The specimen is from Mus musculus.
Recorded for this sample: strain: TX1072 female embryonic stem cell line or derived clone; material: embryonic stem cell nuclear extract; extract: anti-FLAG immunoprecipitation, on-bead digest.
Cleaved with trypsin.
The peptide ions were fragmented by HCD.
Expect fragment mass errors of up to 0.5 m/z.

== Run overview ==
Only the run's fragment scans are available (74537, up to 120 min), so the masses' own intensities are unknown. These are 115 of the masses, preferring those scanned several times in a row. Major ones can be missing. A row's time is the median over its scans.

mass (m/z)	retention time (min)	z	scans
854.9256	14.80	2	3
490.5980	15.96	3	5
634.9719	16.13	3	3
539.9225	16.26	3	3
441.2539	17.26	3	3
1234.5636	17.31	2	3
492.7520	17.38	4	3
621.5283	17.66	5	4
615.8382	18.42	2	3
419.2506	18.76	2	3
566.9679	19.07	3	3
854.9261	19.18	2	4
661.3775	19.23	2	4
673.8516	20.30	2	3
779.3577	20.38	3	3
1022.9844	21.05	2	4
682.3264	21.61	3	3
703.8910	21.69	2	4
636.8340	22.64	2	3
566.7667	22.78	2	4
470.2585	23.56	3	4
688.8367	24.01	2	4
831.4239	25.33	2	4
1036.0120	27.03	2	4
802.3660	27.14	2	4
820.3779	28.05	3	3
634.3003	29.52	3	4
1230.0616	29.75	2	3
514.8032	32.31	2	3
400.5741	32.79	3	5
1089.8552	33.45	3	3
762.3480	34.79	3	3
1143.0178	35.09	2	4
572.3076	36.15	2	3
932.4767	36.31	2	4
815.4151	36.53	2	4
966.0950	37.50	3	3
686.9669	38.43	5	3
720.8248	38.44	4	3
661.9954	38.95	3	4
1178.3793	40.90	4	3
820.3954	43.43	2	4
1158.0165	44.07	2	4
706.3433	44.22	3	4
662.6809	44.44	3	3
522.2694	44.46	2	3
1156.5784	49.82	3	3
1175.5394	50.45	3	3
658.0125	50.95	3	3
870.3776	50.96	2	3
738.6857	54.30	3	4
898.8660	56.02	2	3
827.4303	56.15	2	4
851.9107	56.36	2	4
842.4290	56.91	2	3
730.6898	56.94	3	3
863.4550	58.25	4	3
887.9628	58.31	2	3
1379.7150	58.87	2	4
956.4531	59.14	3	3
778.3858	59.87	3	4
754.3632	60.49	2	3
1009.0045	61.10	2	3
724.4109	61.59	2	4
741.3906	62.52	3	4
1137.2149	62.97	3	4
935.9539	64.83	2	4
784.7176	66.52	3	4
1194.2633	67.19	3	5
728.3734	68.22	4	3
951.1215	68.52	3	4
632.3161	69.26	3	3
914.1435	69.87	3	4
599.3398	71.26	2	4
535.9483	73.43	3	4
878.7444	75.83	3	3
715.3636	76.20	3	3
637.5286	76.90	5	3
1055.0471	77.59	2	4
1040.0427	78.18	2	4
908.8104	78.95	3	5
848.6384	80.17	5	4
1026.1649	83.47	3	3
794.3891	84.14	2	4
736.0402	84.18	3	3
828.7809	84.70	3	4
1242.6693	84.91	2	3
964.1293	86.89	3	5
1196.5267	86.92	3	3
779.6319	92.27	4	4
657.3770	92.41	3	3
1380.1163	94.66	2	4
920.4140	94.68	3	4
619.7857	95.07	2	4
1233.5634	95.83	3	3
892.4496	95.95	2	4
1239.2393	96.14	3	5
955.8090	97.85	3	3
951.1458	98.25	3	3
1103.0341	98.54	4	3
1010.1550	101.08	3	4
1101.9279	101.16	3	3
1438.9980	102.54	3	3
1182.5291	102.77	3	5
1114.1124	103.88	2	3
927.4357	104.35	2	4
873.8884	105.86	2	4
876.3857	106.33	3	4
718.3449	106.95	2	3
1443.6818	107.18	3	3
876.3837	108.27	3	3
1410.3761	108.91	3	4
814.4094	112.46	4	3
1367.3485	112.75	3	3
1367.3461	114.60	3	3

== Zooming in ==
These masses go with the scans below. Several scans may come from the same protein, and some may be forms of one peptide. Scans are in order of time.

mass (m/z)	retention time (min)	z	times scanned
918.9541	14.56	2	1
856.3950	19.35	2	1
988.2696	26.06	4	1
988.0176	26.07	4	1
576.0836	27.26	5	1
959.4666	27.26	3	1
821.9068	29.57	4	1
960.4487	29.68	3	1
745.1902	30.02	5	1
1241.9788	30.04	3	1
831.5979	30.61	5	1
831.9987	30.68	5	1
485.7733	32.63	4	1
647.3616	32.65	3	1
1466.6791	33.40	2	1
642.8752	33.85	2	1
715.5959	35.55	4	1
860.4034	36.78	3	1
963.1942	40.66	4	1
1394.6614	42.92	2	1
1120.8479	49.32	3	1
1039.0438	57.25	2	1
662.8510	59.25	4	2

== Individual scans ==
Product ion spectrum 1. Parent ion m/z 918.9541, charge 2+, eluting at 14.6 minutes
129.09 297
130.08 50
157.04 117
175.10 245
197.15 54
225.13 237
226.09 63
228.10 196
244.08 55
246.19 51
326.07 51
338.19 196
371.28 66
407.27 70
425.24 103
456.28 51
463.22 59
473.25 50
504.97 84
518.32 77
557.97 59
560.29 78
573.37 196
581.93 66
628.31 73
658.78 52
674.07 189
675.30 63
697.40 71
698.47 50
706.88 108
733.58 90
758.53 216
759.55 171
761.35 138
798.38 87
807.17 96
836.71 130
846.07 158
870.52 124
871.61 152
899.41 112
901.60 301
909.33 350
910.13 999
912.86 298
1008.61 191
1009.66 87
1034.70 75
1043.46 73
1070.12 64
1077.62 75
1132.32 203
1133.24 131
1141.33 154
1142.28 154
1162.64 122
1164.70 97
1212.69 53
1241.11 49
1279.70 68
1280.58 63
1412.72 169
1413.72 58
Peaks accounted for: 157.04 = y1-H2O+, 175.10 = y1+, 197.15 = a2+, 225.13 = b2+, 338.19 = b3+, 407.27 = b4-H2O+, 425.24 = b4+, 518.32 = y4+, 628.31 = y5-H2O+, 706.88 = y12++, 733.58 = y6+, 807.17 = y14++, 870.52 = y7+, 910.13 = prec-H2O++, 1412.72 = y12+, 1413.72 = y12+ 13C
Potential peptides: {"SHLSPSQTEHSQPFVR": "firm, 99%"}
From: Protein cordon-bleu (Cobl, Q5NBX1)

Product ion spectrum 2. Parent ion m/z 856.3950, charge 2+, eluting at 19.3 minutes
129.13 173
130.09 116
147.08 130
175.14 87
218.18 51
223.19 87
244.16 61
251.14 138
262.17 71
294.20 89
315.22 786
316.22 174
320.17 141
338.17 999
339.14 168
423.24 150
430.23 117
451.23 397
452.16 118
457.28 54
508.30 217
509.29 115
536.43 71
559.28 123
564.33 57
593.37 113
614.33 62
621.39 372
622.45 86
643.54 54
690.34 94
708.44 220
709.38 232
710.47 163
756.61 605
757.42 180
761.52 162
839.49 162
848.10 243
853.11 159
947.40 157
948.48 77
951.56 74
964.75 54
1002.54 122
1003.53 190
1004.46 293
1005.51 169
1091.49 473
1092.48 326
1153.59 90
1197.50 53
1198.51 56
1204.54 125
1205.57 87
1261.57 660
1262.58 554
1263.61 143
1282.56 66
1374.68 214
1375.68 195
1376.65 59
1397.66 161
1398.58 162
Peaks accounted for: 129.13 = y1-H2O+, 147.08 = y1+, 218.18 = y2+, 315.22 = y3+, 320.17 = b3-H2O+, 338.17 = b3+, 423.24 = a4+, 430.23 = y4+, 451.23 = b4+, 452.16 = b4+ 13C, 508.30 = b5+, 559.28 = y5+, 593.37 = a6+, 621.39 = b6+, 622.45 = b6+ 13C, 690.34 = b7-H2O+, 708.44 = b7+, 756.61 = y15++, 761.52 = y7+, 947.40 = y9+, 948.48 = y9+ 13C, 951.56 = b10+, 1004.46 = y10+, 1005.51 = y10+ 13C, 1091.49 = y11+, 1092.48 = y11+ 13C, 1153.59 = b12+, 1204.54 = y12+, 1205.57 = y12+ 13C, 1261.57 = y13+, 1262.58 = y13+ 13C, 1282.56 = b13+, 1374.68 = y14+, 1375.68 = y14+ 13C, 1397.66 = b14+, 1398.58 = b14+ 13C
Potential peptides: {"AEHLGLSGADSDEDPAK": "firm, 99%"}
From: Protein cordon-bleu (Cobl, Q5NBX1)

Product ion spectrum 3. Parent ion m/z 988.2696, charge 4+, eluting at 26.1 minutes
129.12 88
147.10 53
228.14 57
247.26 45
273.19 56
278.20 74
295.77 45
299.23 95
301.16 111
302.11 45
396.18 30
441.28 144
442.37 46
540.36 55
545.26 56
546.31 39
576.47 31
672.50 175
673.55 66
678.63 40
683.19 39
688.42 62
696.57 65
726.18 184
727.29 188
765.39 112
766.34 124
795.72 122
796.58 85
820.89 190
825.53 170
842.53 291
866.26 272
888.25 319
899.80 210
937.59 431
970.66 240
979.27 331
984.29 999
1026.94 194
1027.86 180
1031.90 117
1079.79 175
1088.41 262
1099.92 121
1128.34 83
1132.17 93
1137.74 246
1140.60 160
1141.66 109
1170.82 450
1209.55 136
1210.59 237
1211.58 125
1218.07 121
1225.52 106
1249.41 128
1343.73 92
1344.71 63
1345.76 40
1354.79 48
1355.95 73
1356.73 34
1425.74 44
Peaks accounted for: 129.12 = y1-H2O+, 147.10 = y1+, 228.14 = b2+, 247.26 = b5++, 278.20 = y2+, 295.77 = b6++, 299.23 = b3+, 396.18 = b4+, 441.28 = y3+, 442.37 = y3+ 13C, 540.36 = y4+, 727.29 = b8-NH3+ or b15++, 795.72 = b16++, 866.26 = y23+++ or b25+++, 888.25 = y16++, 899.80 = b26+++, 937.59 = b27+++, 970.66 = y26+++, 1031.90 = b20++, 1088.41 = b21++ or y30+++, 1099.92 = b32+++, 1140.60 = y10+, 1141.66 = y10+ 13C, 1249.41 = y22++, 1354.79 = y12+, 1355.95 = y24++, 1425.74 = y13+
Potential peptides: {"ARAPPPPGKPAAQNVHSEQKLPHDATLGSQQSLVYMK picked at isotope +1": "fair, 80%"}
From: Protein cordon-bleu (Cobl, Q5NBX1), if the peptide is right

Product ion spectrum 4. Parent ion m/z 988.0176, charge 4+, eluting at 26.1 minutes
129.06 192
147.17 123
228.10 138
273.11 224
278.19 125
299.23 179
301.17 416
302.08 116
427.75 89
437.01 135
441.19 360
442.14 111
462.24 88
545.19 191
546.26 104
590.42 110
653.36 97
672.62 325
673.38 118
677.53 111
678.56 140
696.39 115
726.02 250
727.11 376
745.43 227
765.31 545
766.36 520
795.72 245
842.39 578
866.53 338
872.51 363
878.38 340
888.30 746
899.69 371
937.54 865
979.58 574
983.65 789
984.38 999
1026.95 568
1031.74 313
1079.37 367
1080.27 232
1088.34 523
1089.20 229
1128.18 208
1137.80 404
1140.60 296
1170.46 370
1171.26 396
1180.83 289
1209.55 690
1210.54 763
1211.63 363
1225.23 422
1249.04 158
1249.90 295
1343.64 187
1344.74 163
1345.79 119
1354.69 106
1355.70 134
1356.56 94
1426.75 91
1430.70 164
Peaks accounted for: 129.06 = y1-H2O+, 147.17 = y1+, 228.10 = b2+, 278.19 = y2+, 299.23 = b3+, 437.01 = b9++, 441.19 = y3+, 442.14 = y3+ 13C, 590.42 = b6+, 653.36 = y5+, 677.53 = b14++, 726.02 = b21+++, 727.11 = b15++, 795.72 = b16++, 842.39 = b24+++, 872.51 = b9+, 899.69 = b26+++, 937.54 = b27+++, 983.65 = prec-H2O++++, 1026.95 = y28+++, 1031.74 = b20++, 1088.34 = b21++ or y30+++, 1140.60 = y10+, 1170.46 = b34+++, 1180.83 = y21++, 1249.04 = y22++, 1354.69 = y12+, 1355.70 = y24++
Potential peptides: {"ARAPPPPGKPAAQNVHSEQKLPHDATLGSQQSLVYMK": "firm, 99%"}
From: Protein cordon-bleu (Cobl, Q5NBX1)

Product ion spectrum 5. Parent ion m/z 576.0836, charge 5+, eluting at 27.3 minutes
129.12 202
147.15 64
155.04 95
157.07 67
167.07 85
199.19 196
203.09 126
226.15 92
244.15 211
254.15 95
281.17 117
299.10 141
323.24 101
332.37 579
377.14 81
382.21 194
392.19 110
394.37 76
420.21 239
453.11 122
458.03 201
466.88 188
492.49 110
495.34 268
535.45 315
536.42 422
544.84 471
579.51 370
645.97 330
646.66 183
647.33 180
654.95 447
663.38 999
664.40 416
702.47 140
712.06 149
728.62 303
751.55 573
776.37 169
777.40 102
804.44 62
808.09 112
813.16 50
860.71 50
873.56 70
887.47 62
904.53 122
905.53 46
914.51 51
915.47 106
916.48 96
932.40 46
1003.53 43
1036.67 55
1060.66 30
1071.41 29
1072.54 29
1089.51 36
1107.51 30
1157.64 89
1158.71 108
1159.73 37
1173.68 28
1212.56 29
Peaks accounted for: 129.12 = y1-H2O+, 147.15 = y1+, 226.15 = y2-H2O+, 244.15 = y2+, 332.37 = y7++, 377.14 = b3-H2O+, 420.21 = y4-H2O+, 466.88 = b8++, 495.34 = y5+, 579.51 = y12++, 654.95 = b12++, 663.38 = y7+, 664.40 = y7+ 13C, 728.62 = y15++, 776.37 = y8+, 777.40 = y8+ 13C, 804.44 = b7+, 860.71 = b16++, 887.47 = y9-NH3+, 904.53 = y9+, 905.53 = y9+ 13C, 914.51 = b8-H2O+, 915.47 = b8-NH3+, 932.40 = b8+, 1003.53 = y10+, 1060.66 = y11+, 1089.51 = b10-NH3+, 1107.51 = b21++, 1157.64 = y12+
Potential peptides: {"QHEHGTNQSSVCLPSNPGVQLPAGGHPK": "firm, 99%"}
From: Protein cordon-bleu (Cobl, Q5NBX1)

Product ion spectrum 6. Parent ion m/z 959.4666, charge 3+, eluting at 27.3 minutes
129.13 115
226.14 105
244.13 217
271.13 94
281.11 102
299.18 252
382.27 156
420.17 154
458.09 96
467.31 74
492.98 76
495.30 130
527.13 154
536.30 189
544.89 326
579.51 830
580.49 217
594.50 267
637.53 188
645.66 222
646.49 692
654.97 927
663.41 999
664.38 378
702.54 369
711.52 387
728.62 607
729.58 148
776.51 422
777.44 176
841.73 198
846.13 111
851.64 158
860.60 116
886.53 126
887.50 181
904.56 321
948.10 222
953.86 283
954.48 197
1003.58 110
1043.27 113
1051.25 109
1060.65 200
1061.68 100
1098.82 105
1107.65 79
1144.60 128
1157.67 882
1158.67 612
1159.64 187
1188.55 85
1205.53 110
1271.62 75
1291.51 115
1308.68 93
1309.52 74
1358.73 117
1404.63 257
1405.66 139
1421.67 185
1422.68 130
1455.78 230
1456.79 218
The same neutral mass as scan 5, in a different charge state and at about the same time. Recurring here: that scan's y7+, y8+, y9+, y10+, y11+, y12+, y12++ and y15++.
Peaks accounted for: 129.13 = y1-H2O+, 226.14 = y2-H2O+, 244.13 = y2+, 495.30 = y5+, 536.30 = b15+++, 579.51 = y12++, 654.97 = b12++, 663.41 = y7+, 664.38 = y7+ 13C, 711.52 = b13++, 728.62 = y15++, 776.51 = y8+, 777.44 = y8+ 13C, 851.64 = b16-H2O++, 860.60 = b16++, 887.50 = y9-NH3+, 904.56 = y9+, 953.86 = prec-H2O+++, 1003.58 = y10+, 1051.25 = b20++, 1060.65 = y11+, 1061.68 = y11+ 13C, 1107.65 = b21++, 1144.60 = y23++, 1157.67 = y12+, 1158.67 = y12+ 13C, 1188.55 = b11-NH3+, 1205.53 = b11+, 1271.62 = y13+, 1291.51 = b12-NH3+, 1358.73 = y14+, 1404.63 = b13-NH3+, 1405.66 = b13-NH3+ 13C, 1421.67 = b13+, 1422.68 = b13+ 13C, 1455.78 = y15+, 1456.79 = y15+ 13C
Potential peptides: {"QHEHGTNQSSVCLPSNPGVQLPAGGHPK": "firm, 99%"}
From: Protein cordon-bleu (Cobl, Q5NBX1)

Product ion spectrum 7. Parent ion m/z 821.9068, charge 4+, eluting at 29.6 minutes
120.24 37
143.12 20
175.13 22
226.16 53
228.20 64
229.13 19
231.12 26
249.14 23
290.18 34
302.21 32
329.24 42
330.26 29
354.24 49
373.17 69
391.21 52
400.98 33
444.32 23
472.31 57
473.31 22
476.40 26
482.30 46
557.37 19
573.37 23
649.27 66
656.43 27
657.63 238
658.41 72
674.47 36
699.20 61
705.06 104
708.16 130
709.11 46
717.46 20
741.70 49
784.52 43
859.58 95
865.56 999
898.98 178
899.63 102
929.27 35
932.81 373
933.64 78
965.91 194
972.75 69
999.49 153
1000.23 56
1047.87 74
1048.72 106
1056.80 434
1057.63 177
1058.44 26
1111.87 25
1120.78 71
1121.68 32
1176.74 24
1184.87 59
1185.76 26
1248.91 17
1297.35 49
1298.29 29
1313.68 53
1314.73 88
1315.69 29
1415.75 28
Peaks accounted for: 120.24 = imm(F), 143.12 = b2+, 175.13 = y1+, 290.18 = b3+, 373.17 = b4-H2O+, 391.21 = b4+, 472.31 = b5-H2O+, 473.31 = b5-H2O+ 13C, 573.37 = b6-H2O+, 705.06 = y18+++, 859.58 = y22-NH3+++ or y22-H2O+++, 898.98 = y23+++, 899.63 = b9-H2O+, 932.81 = y24+++, 965.91 = y25+++, 972.75 = y16++, 1056.80 = y18++, 1120.78 = y19++, 1184.87 = y20++, 1297.35 = y22++
Potential peptides: {"AAFTVTTPQQQPASQEYGAHLEEERSRPR": "firm, 99%"}
From: a variant or close relative of Protein cordon-bleu (Cobl, Q5NBX1)

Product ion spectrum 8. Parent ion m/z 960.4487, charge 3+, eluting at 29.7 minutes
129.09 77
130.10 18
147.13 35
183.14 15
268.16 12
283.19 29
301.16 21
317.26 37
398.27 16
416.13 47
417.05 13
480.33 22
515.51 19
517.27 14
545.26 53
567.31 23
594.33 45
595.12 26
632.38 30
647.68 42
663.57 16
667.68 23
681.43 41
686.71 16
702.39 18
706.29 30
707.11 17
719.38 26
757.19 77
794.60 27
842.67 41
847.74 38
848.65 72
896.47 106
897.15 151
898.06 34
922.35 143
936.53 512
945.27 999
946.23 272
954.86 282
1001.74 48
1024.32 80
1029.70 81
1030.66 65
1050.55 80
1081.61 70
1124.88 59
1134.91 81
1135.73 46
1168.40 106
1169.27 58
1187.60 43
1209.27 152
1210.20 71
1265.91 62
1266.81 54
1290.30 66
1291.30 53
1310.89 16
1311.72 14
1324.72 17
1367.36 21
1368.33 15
Peaks accounted for: 129.09 = y1-H2O+, 147.13 = y1+, 283.19 = b3-H2O+, 301.16 = b3+, 317.26 = y3+, 416.13 = b4+, 417.05 = b4+ 13C, 480.33 = y4+, 545.26 = b5+, 567.31 = y5+, 594.33 = y12++, 632.38 = b6+, 681.43 = y7+, 706.29 = y14++, 719.38 = b7+, 794.60 = y8+, 896.47 = y17++, 922.35 = y27+++, 945.27 = y18++, 954.86 = prec-H2O+++, 1024.32 = y20++, 1050.55 = y11+, 1124.88 = y22++, 1168.40 = y23++ or b12-NH3+, 1187.60 = y12+, 1290.30 = y25++, 1324.72 = y13+, 1367.36 = b27++
Potential peptides: {"DGKDESSNSAPPPWSHHGQALGGSYGLK": "firm, 99%"}
From: Protein cordon-bleu (Cobl, Q5NBX1)

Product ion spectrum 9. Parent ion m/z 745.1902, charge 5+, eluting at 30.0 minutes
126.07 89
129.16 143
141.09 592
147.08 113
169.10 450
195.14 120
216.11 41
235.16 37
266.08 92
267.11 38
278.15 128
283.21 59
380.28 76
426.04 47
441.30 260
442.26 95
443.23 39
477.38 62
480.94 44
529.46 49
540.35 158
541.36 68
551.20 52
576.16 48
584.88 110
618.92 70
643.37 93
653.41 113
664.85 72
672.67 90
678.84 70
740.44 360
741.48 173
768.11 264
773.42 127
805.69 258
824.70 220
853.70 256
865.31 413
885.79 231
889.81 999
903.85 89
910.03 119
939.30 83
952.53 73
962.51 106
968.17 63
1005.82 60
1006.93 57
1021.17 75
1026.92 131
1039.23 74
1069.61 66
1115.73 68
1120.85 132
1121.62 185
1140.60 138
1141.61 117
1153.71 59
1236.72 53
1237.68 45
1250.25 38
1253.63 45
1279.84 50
Relative to scan 4, the neutral mass is about 227.13 Da lighter. Shared peaks include scan 4's y1+, y2+, y3+, y5+, y10+ and y28+++.
Peaks accounted for: 129.16 = y1-H2O+, 141.09 = a2+, 147.08 = y1+, 169.10 = b2+, 266.08 = b3+, 278.15 = y2+, 441.30 = y3+, 540.35 = y4+, 541.36 = y4+ 13C, 653.41 = y5+, 740.44 = y6+, 741.48 = y6+ 13C, 1026.92 = y28+++, 1120.85 = y31+++, 1140.60 = y10+, 1141.61 = y10+ 13C, 1236.72 = y11-NH3+, 1237.68 = y11-NH3+ 13C, 1253.63 = y11+
Potential peptides: {"APPPPGKPAAQNVHSEQKLPHDATLGSQQSLVYMK": "firm, 99%"}
From: Protein cordon-bleu (Cobl, Q5NBX1)

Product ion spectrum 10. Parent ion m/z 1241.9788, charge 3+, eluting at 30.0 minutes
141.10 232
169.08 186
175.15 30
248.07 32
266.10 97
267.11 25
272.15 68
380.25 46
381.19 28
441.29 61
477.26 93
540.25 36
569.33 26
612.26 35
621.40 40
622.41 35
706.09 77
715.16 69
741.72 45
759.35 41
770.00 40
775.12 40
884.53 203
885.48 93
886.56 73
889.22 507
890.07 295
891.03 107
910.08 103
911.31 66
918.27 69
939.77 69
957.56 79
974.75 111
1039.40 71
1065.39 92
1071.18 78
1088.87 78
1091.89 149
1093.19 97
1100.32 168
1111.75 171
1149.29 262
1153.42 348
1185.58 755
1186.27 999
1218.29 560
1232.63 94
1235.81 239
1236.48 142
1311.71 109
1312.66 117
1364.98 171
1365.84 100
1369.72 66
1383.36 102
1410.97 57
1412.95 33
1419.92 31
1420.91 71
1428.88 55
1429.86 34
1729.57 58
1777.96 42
Peaks accounted for: 141.10 = a2+, 169.08 = b2+, 248.07 = b3-H2O+, 266.10 = b3+, 441.29 = y3+, 540.25 = y4+, 884.53 = b10+, 885.48 = b10+ 13C, 918.27 = b18++, 974.75 = b19++, 1065.39 = y9-H2O+, 1091.89 = b21++, 1149.29 = b22++, 1153.42 = y32+++, 1185.58 = y33+++, 1236.48 = y11-NH3+, 1419.92 = y25++
Potential peptides: {"APPPPGKPAAQNVHSEQKLPHDATLGSQQSLVYMK picked at isotope +2": "tentative, 55%", "APPPPGKPAAQN[+0.9840]VHSEQKLPHDATLGSQQSLVYMK picked at isotope +1": "speculative, 15%"}
Either deamidation, or the instrument picked a heavier isotope.
From: Protein cordon-bleu (Cobl, Q5NBX1), if the peptide is right

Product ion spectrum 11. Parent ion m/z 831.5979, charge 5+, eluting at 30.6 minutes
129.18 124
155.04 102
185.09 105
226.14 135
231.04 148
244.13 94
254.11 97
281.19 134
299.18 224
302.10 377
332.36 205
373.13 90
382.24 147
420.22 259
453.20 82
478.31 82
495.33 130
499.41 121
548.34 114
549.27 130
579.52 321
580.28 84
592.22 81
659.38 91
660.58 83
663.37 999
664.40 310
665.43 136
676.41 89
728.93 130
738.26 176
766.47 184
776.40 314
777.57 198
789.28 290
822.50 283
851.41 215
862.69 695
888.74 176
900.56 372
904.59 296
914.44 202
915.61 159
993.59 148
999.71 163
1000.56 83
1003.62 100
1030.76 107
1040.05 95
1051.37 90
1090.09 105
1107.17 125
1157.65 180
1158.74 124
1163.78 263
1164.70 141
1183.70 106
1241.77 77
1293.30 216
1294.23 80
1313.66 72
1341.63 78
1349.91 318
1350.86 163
Peaks accounted for: 129.18 = y1-H2O+, 226.14 = y2-H2O+, 231.04 = b2+, 244.13 = y2+, 302.10 = b3+, 332.36 = y7++, 373.13 = b4+, 420.22 = y4-H2O+, 495.33 = y5+, 548.34 = y6-H2O+, 549.27 = y6-NH3+, 579.52 = y12++, 663.37 = y7+, 664.40 = y7+ 13C, 728.93 = y15++, 776.40 = y8+, 777.57 = y8+ 13C, 862.69 = b24+++, 900.56 = b25+++, 904.59 = y9+, 1003.62 = y10+, 1157.65 = y12+, 1158.74 = y12+ 13C, 1241.77 = b23++, 1293.30 = b24++, 1349.91 = b25++
Potential peptides: {"DDAAPNLHSEARQHEHGTNQSSVCLPSN[+0.9840]PGVQLPAGGHPK": "tentative, 40%", "DDAAPN[+0.9840]LHSEARQHEHGTNQSSVCLPSNPGVQLPAGGHPK": "speculative, 10%", "DDAAPNLHSEARQHEHGTNQSSVCLPSNPGVQLPAGGHPK picked at isotope +1": "speculative, 10%", "DDAAPNLHSEARQHEHGTNQSSVCLPSNPGVQ[+0.9840]LPAGGHPK": "speculative, 5%"}
From: Protein cordon-bleu (Cobl, Q5NBX1), if the peptide is right

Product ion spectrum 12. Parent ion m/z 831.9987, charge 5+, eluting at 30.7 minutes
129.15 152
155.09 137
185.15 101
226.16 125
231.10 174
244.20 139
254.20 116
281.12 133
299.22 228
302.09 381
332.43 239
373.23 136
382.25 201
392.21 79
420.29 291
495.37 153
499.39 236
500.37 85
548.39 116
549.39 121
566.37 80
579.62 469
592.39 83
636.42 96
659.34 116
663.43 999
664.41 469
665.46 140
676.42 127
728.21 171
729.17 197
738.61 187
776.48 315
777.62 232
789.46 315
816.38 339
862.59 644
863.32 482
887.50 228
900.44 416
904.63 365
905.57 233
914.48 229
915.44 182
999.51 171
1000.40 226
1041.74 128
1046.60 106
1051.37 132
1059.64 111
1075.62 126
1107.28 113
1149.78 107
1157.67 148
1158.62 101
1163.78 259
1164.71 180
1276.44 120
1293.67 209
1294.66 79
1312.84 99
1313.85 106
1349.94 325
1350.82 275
Peaks accounted for: 129.15 = y1-H2O+, 226.16 = y2-H2O+, 231.10 = b2+, 244.20 = y2+, 302.09 = b3+, 332.43 = y7++, 373.23 = b4+, 420.29 = y4-H2O+, 495.37 = y5+, 548.39 = y6-H2O+, 549.39 = y6-NH3+, 566.37 = y6+, 579.62 = y12++, 636.42 = y13++, 663.43 = y7+, 664.41 = y7+ 13C, 776.48 = y8+, 887.50 = y9-NH3+, 900.44 = b25+++, 904.63 = y9+, 1041.74 = b19++, 1051.37 = b10+ or b30+++, 1157.67 = y12+, 1158.62 = y12+ 13C, 1293.67 = b24++, 1349.94 = b25++
Potential peptides: {"DDAAPN[+0.9840]LHSEARQHEHGTNQSSVCLPSNPGVQLPAGGHPK picked at isotope +2": "tentative, 55%", "DDAAPNLHSEARQHEHGTN[+0.9840]QSSVCLPSNPGVQLPAGGHPK picked at isotope +2": "speculative, 20%", "DDAAPNLHSEARQ[+0.9840]HEHGTNQSSVCLPSNPGVQLPAGGHPK picked at isotope +2": "speculative, 10%"}
From: Protein cordon-bleu (Cobl, Q5NBX1)

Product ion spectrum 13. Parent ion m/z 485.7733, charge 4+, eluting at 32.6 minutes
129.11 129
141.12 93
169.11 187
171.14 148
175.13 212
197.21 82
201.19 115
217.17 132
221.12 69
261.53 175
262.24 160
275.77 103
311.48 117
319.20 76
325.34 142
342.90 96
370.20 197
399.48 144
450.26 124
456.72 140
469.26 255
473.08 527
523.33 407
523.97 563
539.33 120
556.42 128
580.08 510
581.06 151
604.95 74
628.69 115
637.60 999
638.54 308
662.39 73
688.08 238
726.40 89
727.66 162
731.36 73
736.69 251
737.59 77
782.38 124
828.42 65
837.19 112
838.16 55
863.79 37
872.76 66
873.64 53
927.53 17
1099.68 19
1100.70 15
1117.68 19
Peaks accounted for: 169.11 = a2+, 175.13 = y1+, 197.21 = b2+, 342.90 = y5++, 399.48 = y6++, 469.26 = b5+, 473.08 = y7++, 523.33 = y8++, 539.33 = y4-NH3+, 556.42 = y4+, 580.08 = y9++, 637.60 = y10++, 688.08 = y11++, 727.66 = y12-H2O++, 736.69 = y12++, 782.38 = b8+, 837.19 = y14++, 872.76 = y15++
Potential peptides: {"VPASNPTDITFLKPQRR": "firm, 99%"}
From: Protein cordon-bleu (Cobl, Q5NBX1)

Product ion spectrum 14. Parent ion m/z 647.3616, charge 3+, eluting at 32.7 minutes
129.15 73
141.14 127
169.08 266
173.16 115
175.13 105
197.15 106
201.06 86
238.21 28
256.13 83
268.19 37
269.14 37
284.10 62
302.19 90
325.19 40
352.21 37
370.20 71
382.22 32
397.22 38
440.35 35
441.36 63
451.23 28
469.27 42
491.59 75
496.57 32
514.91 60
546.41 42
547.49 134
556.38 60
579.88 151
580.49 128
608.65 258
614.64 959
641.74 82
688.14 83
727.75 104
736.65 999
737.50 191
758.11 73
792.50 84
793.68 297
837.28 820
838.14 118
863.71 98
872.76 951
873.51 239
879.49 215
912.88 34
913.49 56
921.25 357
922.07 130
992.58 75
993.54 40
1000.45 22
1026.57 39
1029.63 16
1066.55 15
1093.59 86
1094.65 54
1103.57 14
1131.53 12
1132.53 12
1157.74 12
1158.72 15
The same neutral mass as scan 13, at another charge and at about the same time. Shared peaks include scan 13's b5+, y1+, y4+, y9++, y11++, y12++, y14++ and y15++.
Peaks accounted for: 169.08 = a2+, 175.13 = y1+, 197.15 = b2+, 268.19 = b3+, 451.23 = b5-H2O+, 469.27 = b5+, 556.38 = y4+, 579.88 = y9++, 614.64 = y16+++, 641.74 = prec-H2O+++, 688.14 = y11++, 736.65 = y12++, 793.68 = y13++, 837.28 = y14++, 863.71 = y15-H2O++, 872.76 = y15++, 921.25 = y16++, 1158.72 = y9+
Potential peptides: {"VPASNPTDITFLKPQRR": "firm, 99%"}
From: Protein cordon-bleu (Cobl, Q5NBX1)

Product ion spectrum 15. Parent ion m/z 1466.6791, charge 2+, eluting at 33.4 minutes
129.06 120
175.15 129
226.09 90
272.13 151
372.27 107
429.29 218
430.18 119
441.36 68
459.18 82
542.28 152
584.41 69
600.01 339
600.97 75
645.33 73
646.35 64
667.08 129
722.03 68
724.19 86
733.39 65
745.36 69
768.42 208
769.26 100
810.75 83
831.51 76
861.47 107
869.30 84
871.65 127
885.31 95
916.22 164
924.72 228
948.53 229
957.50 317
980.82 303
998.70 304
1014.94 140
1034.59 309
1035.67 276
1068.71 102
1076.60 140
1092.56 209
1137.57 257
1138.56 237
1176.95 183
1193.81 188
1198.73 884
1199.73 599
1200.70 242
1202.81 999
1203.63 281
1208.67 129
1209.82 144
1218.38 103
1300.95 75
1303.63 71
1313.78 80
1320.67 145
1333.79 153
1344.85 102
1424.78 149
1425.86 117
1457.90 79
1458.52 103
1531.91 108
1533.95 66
Peaks accounted for: 129.06 = y1-H2O+, 372.27 = y3+, 429.29 = y4+, 441.36 = b4-H2O+, 459.18 = b4+, 542.28 = y5+, 645.33 = b5+, 768.42 = y7+, 769.26 = y7+ 13C, 869.30 = y8+, 948.53 = b8+, 1076.60 = b9+, 1208.67 = y12-NH3+, 1303.63 = b11-NH3+, 1320.67 = b11+, 1457.90 = prec-H2O++, 1458.52 = prec-NH3++
Potential peptides: {"SKDKWSTDQEDGSDQDLAGTPELGPQK": "good, 90%"}
From: Protein cordon-bleu (Cobl, Q5NBX1)

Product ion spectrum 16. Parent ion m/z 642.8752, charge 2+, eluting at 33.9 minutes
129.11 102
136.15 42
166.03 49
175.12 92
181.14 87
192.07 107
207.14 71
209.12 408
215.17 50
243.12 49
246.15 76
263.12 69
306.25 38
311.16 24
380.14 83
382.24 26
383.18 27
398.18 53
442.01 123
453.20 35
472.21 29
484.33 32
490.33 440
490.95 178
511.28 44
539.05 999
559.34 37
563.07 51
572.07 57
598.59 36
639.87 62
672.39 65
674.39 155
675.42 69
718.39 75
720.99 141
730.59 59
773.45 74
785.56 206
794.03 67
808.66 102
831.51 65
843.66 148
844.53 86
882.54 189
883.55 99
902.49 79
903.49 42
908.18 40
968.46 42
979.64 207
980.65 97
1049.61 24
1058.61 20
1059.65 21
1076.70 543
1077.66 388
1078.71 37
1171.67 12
Peaks accounted for: 175.12 = y1+, 181.14 = a2+, 192.07 = b2-NH3+, 209.12 = b2+, 246.15 = y2+, 306.25 = b3+, 442.01 = y8++, 472.21 = a5+, 490.33 = y9++, 539.05 = y10++, 559.34 = y5+, 672.39 = y6+, 785.56 = y7+, 882.54 = y8+, 883.55 = y8+ 13C, 979.64 = y9+, 980.65 = y9+ 13C, 1058.61 = y10-H2O+, 1059.65 = y10-NH3+, 1076.70 = y10+, 1077.66 = y10+ 13C
Potential peptides: {"AHPPPLLLAEAR": "firm, 99%"}
From: Protein cordon-bleu (Cobl, Q5NBX1)

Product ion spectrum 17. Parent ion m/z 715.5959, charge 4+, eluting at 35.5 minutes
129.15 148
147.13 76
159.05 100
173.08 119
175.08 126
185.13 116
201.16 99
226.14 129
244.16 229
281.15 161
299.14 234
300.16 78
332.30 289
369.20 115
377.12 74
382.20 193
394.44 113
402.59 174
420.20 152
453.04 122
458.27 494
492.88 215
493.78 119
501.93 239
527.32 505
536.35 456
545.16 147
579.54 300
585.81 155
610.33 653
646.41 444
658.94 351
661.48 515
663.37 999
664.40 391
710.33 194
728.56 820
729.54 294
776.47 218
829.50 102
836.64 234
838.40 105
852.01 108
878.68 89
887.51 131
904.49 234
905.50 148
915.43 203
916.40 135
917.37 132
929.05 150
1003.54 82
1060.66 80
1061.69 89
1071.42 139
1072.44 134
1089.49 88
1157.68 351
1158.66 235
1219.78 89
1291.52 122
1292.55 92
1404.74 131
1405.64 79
Against scan 6, this peptide measures about 17.02 Da lighter. Shared peaks include scan 6's y7+, y8+, y9+, y10+, y11+, y12+, y12++ and y15++. Shifted by that mass, divided by the ion's charge: scan 6's b12++ to 646.41, b13+ to 1404.74, b16++ to 852.01.
Peaks accounted for: 129.15 = y1-H2O+, 147.13 = y1+, 226.14 = y2-H2O+, 244.16 = y2+, 332.30 = y7++, 394.44 = b7++, 420.20 = y4-H2O+, 453.04 = y9++, 458.27 = b8++, 501.93 = b9++, 545.16 = b10++, 579.54 = y12++, 646.41 = b12++, 663.37 = y7+, 664.40 = y7+ 13C, 728.56 = y15++, 776.47 = y8+, 836.64 = y17++, 852.01 = b16++, 887.51 = y9-NH3+, 904.49 = y9+, 905.50 = y9+ 13C, 915.43 = b8+, 916.40 = b8+ 13C, 929.05 = b18++, 1003.54 = y10+, 1060.66 = y11+, 1071.42 = b10-H2O+, 1089.49 = b10+, 1157.68 = y12+, 1158.66 = y12+ 13C, 1291.52 = b12+, 1292.55 = b12+ 13C, 1404.74 = b13+, 1405.64 = b13+ 13C
Potential peptides: {"[-17.0265]-QHEHGTNQSSVCLPSNPGVQLPAGGHPK": "firm, 99%"}
From: Protein cordon-bleu (Cobl, Q5NBX1)

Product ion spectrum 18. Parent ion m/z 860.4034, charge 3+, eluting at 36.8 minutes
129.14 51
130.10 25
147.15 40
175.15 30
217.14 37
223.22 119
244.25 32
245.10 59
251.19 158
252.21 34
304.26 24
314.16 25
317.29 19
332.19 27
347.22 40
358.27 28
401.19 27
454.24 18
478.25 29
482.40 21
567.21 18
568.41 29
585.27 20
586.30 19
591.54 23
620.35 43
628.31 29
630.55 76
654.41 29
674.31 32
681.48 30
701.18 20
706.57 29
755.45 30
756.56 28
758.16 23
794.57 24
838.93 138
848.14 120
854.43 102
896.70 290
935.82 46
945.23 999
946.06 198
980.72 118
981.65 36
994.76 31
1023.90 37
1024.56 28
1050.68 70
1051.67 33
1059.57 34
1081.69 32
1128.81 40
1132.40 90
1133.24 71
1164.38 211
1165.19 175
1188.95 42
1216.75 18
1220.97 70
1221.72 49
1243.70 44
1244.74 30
Against scan 8, this peptide measures about 300.14 Da lighter. The peaks in common include that scan's y1+, y3+, y7+, y8+, y14++, y17++ and y18++. Moved by the same mass: that scan's b5+ to 245.10 (b2+ here), b6+ to 332.19 (b3+ here).
Peaks accounted for: 129.14 = y1-H2O+, 147.15 = y1+, 217.14 = a2+, 245.10 = b2+, 304.26 = a3+, 314.16 = b3-H2O+, 317.29 = y3+, 332.19 = b3+, 401.19 = b4-H2O+, 620.35 = b6+, 674.31 = b7-NH3+, 681.48 = y7+, 706.57 = y14++, 794.57 = y8+, 838.93 = y16-H2O++, 848.14 = y16++, 854.43 = prec-H2O+++, 896.70 = y17++, 945.23 = y18++, 980.72 = y19++, 1132.40 = b22++
Potential peptides: {"DESSNSAPPPWSHHGQALGGSYGLK": "firm, 99%"}
From: Protein cordon-bleu (Cobl, Q5NBX1)

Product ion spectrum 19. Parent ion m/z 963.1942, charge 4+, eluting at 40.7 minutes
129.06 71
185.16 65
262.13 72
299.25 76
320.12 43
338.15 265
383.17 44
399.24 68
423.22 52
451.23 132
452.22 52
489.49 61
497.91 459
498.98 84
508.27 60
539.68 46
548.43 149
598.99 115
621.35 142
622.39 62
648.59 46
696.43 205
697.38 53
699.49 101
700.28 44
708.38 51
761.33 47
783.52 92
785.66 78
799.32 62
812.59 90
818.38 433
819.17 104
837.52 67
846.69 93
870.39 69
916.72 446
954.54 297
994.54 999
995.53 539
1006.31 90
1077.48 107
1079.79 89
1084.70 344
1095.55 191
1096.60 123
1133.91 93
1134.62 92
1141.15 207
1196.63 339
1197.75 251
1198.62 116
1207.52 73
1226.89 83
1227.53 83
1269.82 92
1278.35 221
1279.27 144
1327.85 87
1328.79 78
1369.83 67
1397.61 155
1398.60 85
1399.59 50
Compared with scan 2, the neutral mass is about 2137.97 Da heavier. Recurring here: scan 2's b3+, b4+, b5+, b6+, b7+ and b14+.
Peaks accounted for: 262.13 = y2+, 320.12 = b3-H2O+, 338.15 = b3+, 399.24 = y3+, 423.22 = a4+, 451.23 = b4+, 452.22 = b4+ 13C, 497.91 = y9++, 508.27 = b5+, 548.43 = y10++, 598.99 = y11++, 621.35 = b6+, 622.39 = b6+ 13C, 648.59 = y12++, 696.43 = y6+, 697.38 = y6+ 13C, 699.49 = b14++, 708.38 = b7+, 783.52 = y7+ or b16++, 994.54 = y9+, 995.53 = y9+ 13C, 1077.48 = y33+++ or y10-H2O+, 1084.70 = b23++, 1095.55 = y10+, 1096.60 = y10+ 13C, 1133.91 = y35+++ or y23-H2O++, 1141.15 = b24++, 1196.63 = y11+, 1197.75 = y11+ 13C, 1227.53 = y25++, 1278.35 = b27++, 1327.85 = b28++, 1397.61 = b14+
Potential peptides: {"AEHLGLSGADSDEDPAKSASGGDLNGCVTTPNSPSLHSR": "firm, 99%"}
From: Protein cordon-bleu (Cobl, Q5NBX1)

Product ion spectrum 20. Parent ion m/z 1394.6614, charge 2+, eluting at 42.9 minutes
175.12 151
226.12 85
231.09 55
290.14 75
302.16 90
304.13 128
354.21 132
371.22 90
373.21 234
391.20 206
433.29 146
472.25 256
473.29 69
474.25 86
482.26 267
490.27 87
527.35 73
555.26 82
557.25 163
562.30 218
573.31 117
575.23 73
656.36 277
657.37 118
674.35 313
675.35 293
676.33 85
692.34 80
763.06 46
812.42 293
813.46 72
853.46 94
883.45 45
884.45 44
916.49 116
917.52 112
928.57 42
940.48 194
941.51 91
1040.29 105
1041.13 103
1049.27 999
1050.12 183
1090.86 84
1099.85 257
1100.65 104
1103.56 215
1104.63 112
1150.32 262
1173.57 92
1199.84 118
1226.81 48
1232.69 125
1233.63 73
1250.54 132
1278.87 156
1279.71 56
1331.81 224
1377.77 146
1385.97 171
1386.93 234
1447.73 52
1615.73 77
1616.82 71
Against scan 7, the neutral mass is about 496.29 Da lighter. The peaks in common include that scan's b3+, b4+ and y1+. Moved by the same mass, divided by the ion's charge: that scan's y22++ to 1049.27 (y18++ here).
Peaks accounted for: 175.12 = y1+, 290.14 = b3+, 304.13 = y2+, 373.21 = b4-H2O+, 391.20 = b4+, 433.29 = y3+, 472.25 = b5-H2O+, 490.27 = b5+, 562.30 = y4+, 573.31 = b6-H2O+, 674.35 = b7-H2O+, 675.35 = y5+, 676.33 = y5+ 13C, 692.34 = b7+, 812.42 = y6+, 813.46 = y6+ 13C, 883.45 = y7+, 917.52 = b9+, 940.48 = y8+, 941.51 = y8+ 13C, 1049.27 = y18++, 1103.56 = y9+, 1104.63 = y9+ 13C, 1150.32 = y20++, 1173.57 = b11+, 1199.84 = y21++, 1232.69 = y10+, 1233.63 = y10+ 13C, 1385.97 = prec-H2O++, 1447.73 = y12+, 1615.73 = y14+, 1616.82 = y14+ 13C
Potential peptides: {"AAFTVTTPQQQPASQEYGAHLEEER": "firm, 99%"}
From: Protein cordon-bleu (Cobl, Q5NBX1)

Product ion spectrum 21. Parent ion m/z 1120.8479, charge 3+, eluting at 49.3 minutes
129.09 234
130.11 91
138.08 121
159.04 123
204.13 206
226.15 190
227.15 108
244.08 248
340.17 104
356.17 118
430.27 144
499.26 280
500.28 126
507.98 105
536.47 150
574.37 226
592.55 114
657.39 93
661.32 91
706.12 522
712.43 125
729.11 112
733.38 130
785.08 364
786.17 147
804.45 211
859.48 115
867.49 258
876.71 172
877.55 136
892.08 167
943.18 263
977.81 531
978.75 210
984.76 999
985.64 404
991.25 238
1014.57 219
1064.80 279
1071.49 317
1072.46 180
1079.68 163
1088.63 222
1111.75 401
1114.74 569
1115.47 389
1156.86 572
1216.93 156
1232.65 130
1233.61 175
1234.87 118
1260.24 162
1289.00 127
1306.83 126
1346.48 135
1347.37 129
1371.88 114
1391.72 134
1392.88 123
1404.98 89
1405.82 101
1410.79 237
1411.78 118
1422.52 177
Peaks accounted for: 129.09 = y1-H2O+, 159.04 = imm(W), 204.13 = y2+, 226.15 = b2-H2O+, 244.08 = b2+, 430.27 = b3+, 499.26 = b4-H2O+, 500.28 = b4-H2O+ 13C, 507.98 = y9++, 536.47 = y10++, 574.37 = y5+, 657.39 = y12++, 661.32 = y6+, 706.12 = y13++, 733.38 = b6+, 785.08 = y15++, 804.45 = b14++, 876.71 = y25+++ or y17++, 977.81 = y28+++, 1014.57 = y9+, 1071.49 = y10+, 1072.46 = y10+ 13C, 1079.68 = b20-H2O++, 1088.63 = b20++, 1114.74 = prec-H2O+++, 1346.48 = b12-H2O+, 1347.37 = b12-H2O+ 13C, 1371.88 = y26++, 1410.79 = y13+, 1411.78 = y13+ 13C, 1422.52 = y27++
Potential peptides: {"DKWSTDQEDGSDQDLAGTPELGPQKSPSWGK picked at isotope +1": "good, 95%"}
From: Protein cordon-bleu (Cobl, Q5NBX1)

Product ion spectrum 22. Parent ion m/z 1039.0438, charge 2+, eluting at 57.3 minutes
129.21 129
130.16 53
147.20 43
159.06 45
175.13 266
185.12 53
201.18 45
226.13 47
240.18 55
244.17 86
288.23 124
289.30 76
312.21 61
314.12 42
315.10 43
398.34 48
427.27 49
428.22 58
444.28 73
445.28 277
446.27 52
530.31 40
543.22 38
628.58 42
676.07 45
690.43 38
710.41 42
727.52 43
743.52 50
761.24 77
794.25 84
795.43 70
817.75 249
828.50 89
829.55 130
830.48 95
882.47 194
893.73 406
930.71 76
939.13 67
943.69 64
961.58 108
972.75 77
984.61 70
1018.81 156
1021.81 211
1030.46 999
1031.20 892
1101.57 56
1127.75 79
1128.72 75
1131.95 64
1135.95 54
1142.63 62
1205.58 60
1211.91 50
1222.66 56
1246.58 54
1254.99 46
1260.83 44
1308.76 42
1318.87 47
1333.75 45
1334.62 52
Peaks accounted for: 159.06 = imm(W), 175.13 = y1+, 201.18 = b2+, 315.10 = b3+, 444.28 = b4+, 445.28 = y3+, 446.27 = y3+ 13C, 543.22 = y4-NH3+, 676.07 = y10++, 710.41 = b7-NH3+, 727.52 = b7+, 817.75 = y13++, 939.13 = y15++, 984.61 = b9+, 1030.46 = prec-H2O++, 1205.58 = y9-NH3+, 1222.66 = y9+, 1260.83 = b11+, 1333.75 = y10-NH3+
Potential peptides: {"SLNELGIKELYAWDNRR": "firm, 99%"}
From: Protein cordon-bleu (Cobl, Q5NBX1)

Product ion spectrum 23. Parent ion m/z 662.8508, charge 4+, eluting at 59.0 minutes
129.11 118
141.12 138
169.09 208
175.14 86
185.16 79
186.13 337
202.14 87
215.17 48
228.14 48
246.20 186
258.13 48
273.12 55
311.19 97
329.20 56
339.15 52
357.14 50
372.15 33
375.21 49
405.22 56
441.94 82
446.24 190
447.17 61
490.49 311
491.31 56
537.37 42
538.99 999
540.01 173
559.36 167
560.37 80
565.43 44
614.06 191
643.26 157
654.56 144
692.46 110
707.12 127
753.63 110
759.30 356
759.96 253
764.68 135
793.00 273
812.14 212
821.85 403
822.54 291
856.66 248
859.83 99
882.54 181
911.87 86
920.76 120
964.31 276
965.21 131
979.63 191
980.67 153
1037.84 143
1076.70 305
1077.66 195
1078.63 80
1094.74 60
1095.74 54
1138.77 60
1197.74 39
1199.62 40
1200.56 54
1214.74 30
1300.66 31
Compared with scan 16, this peptide measures about 1363.64 Da heavier. The peaks in common include that scan's y2+, y5+, y8+, y8++, y9+, y9++, y10+ and y10++.
Peaks accounted for: 169.09 = b2-NH3+, 175.14 = y1+, 186.13 = b2+, 228.14 = y2-H2O+, 246.20 = y2+, 273.12 = b3+, 375.21 = y3+, 405.22 = b8++, 441.94 = y8++, 446.24 = y4+, 447.17 = y4+ 13C, 490.49 = y9++, 538.99 = y10++, 559.36 = y5+, 560.37 = y5+ 13C, 614.06 = y17+++, 643.26 = y12++ or y18+++, 692.46 = y19+++, 707.12 = y13++, 759.30 = y21+++, 764.68 = y14++, 793.00 = y22+++, 812.14 = y15-H2O++, 821.85 = y23+++, 856.66 = y16++, 859.83 = y24+++, 882.54 = y8+, 920.76 = y17++, 964.31 = y18++, 979.63 = y9+, 980.67 = y9+ 13C, 1037.84 = y19++, 1076.70 = y10+, 1077.66 = y10+ 13C, 1094.74 = y20++
Potential peptides: {"ANSTSNFSQALDKAHPPPLLLAEAR": "firm, 99%"}
From: Protein cordon-bleu (Cobl, Q5NBX1)

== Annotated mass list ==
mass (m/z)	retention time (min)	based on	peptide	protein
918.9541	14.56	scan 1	SHLSPSQTEHSQPFVR	Cobl
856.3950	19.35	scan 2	AEHLGLSGADSDEDPAK	Cobl
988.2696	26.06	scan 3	ARAPPPPGKPAAQNVHSEQKLPHDATLGSQQSLVYMK picked at isotope +1 (uncertain)	Cobl, if the peptide is right
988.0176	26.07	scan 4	ARAPPPPGKPAAQNVHSEQKLPHDATLGSQQSLVYMK	Cobl
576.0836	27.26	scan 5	QHEHGTNQSSVCLPSNPGVQLPAGGHPK	Cobl
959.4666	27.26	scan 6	QHEHGTNQSSVCLPSNPGVQLPAGGHPK	Cobl
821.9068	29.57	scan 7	AAFTVTTPQQQPASQEYGAHLEEERSRPR	a variant or close relative of Cobl
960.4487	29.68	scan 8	DGKDESSNSAPPPWSHHGQALGGSYGLK	Cobl
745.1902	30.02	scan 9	APPPPGKPAAQNVHSEQKLPHDATLGSQQSLVYMK	Cobl
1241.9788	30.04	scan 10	APPPPGKPAAQNVHSEQKLPHDATLGSQQSLVYMK picked at isotope +2 (uncertain)	Cobl, if the peptide is right
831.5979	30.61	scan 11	DDAAPNLHSEARQHEHGTNQSSVCLPSN[+0.9840]PGVQLPAGGHPK (only a guess)	Cobl, if the peptide is right
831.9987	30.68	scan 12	DDAAPN[+0.9840]LHSEARQHEHGTNQSSVCLPSNPGVQLPAGGHPK picked at isotope +2 (uncertain)	Cobl
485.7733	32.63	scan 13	VPASNPTDITFLKPQRR	Cobl
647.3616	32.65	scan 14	VPASNPTDITFLKPQRR	Cobl
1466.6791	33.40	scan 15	SKDKWSTDQEDGSDQDLAGTPELGPQK	Cobl
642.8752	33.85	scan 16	AHPPPLLLAEAR	Cobl
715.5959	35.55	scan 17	[-17.0265]-QHEHGTNQSSVCLPSNPGVQLPAGGHPK	Cobl
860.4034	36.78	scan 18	DESSNSAPPPWSHHGQALGGSYGLK	Cobl
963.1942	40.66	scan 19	AEHLGLSGADSDEDPAKSASGGDLNGCVTTPNSPSLHSR	Cobl
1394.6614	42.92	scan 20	AAFTVTTPQQQPASQEYGAHLEEER	Cobl
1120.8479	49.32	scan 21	DKWSTDQEDGSDQDLAGTPELGPQKSPSWGK picked at isotope +1	Cobl
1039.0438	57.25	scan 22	SLNELGIKELYAWDNRR	Cobl
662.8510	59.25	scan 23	ANSTSNFSQALDKAHPPPLLLAEAR	Cobl

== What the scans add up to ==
- Scans 1, 2, 4, 5, 6, 7, 8, 9, 12, 13, 14, 15, 16, 17, 18, 19, 20, 21, 22 and 23: 17 peptides of Protein cordon-bleu (Cobl, Q5NBX1) or of its close relatives. Scans 3, 10 and 11 may belong here too.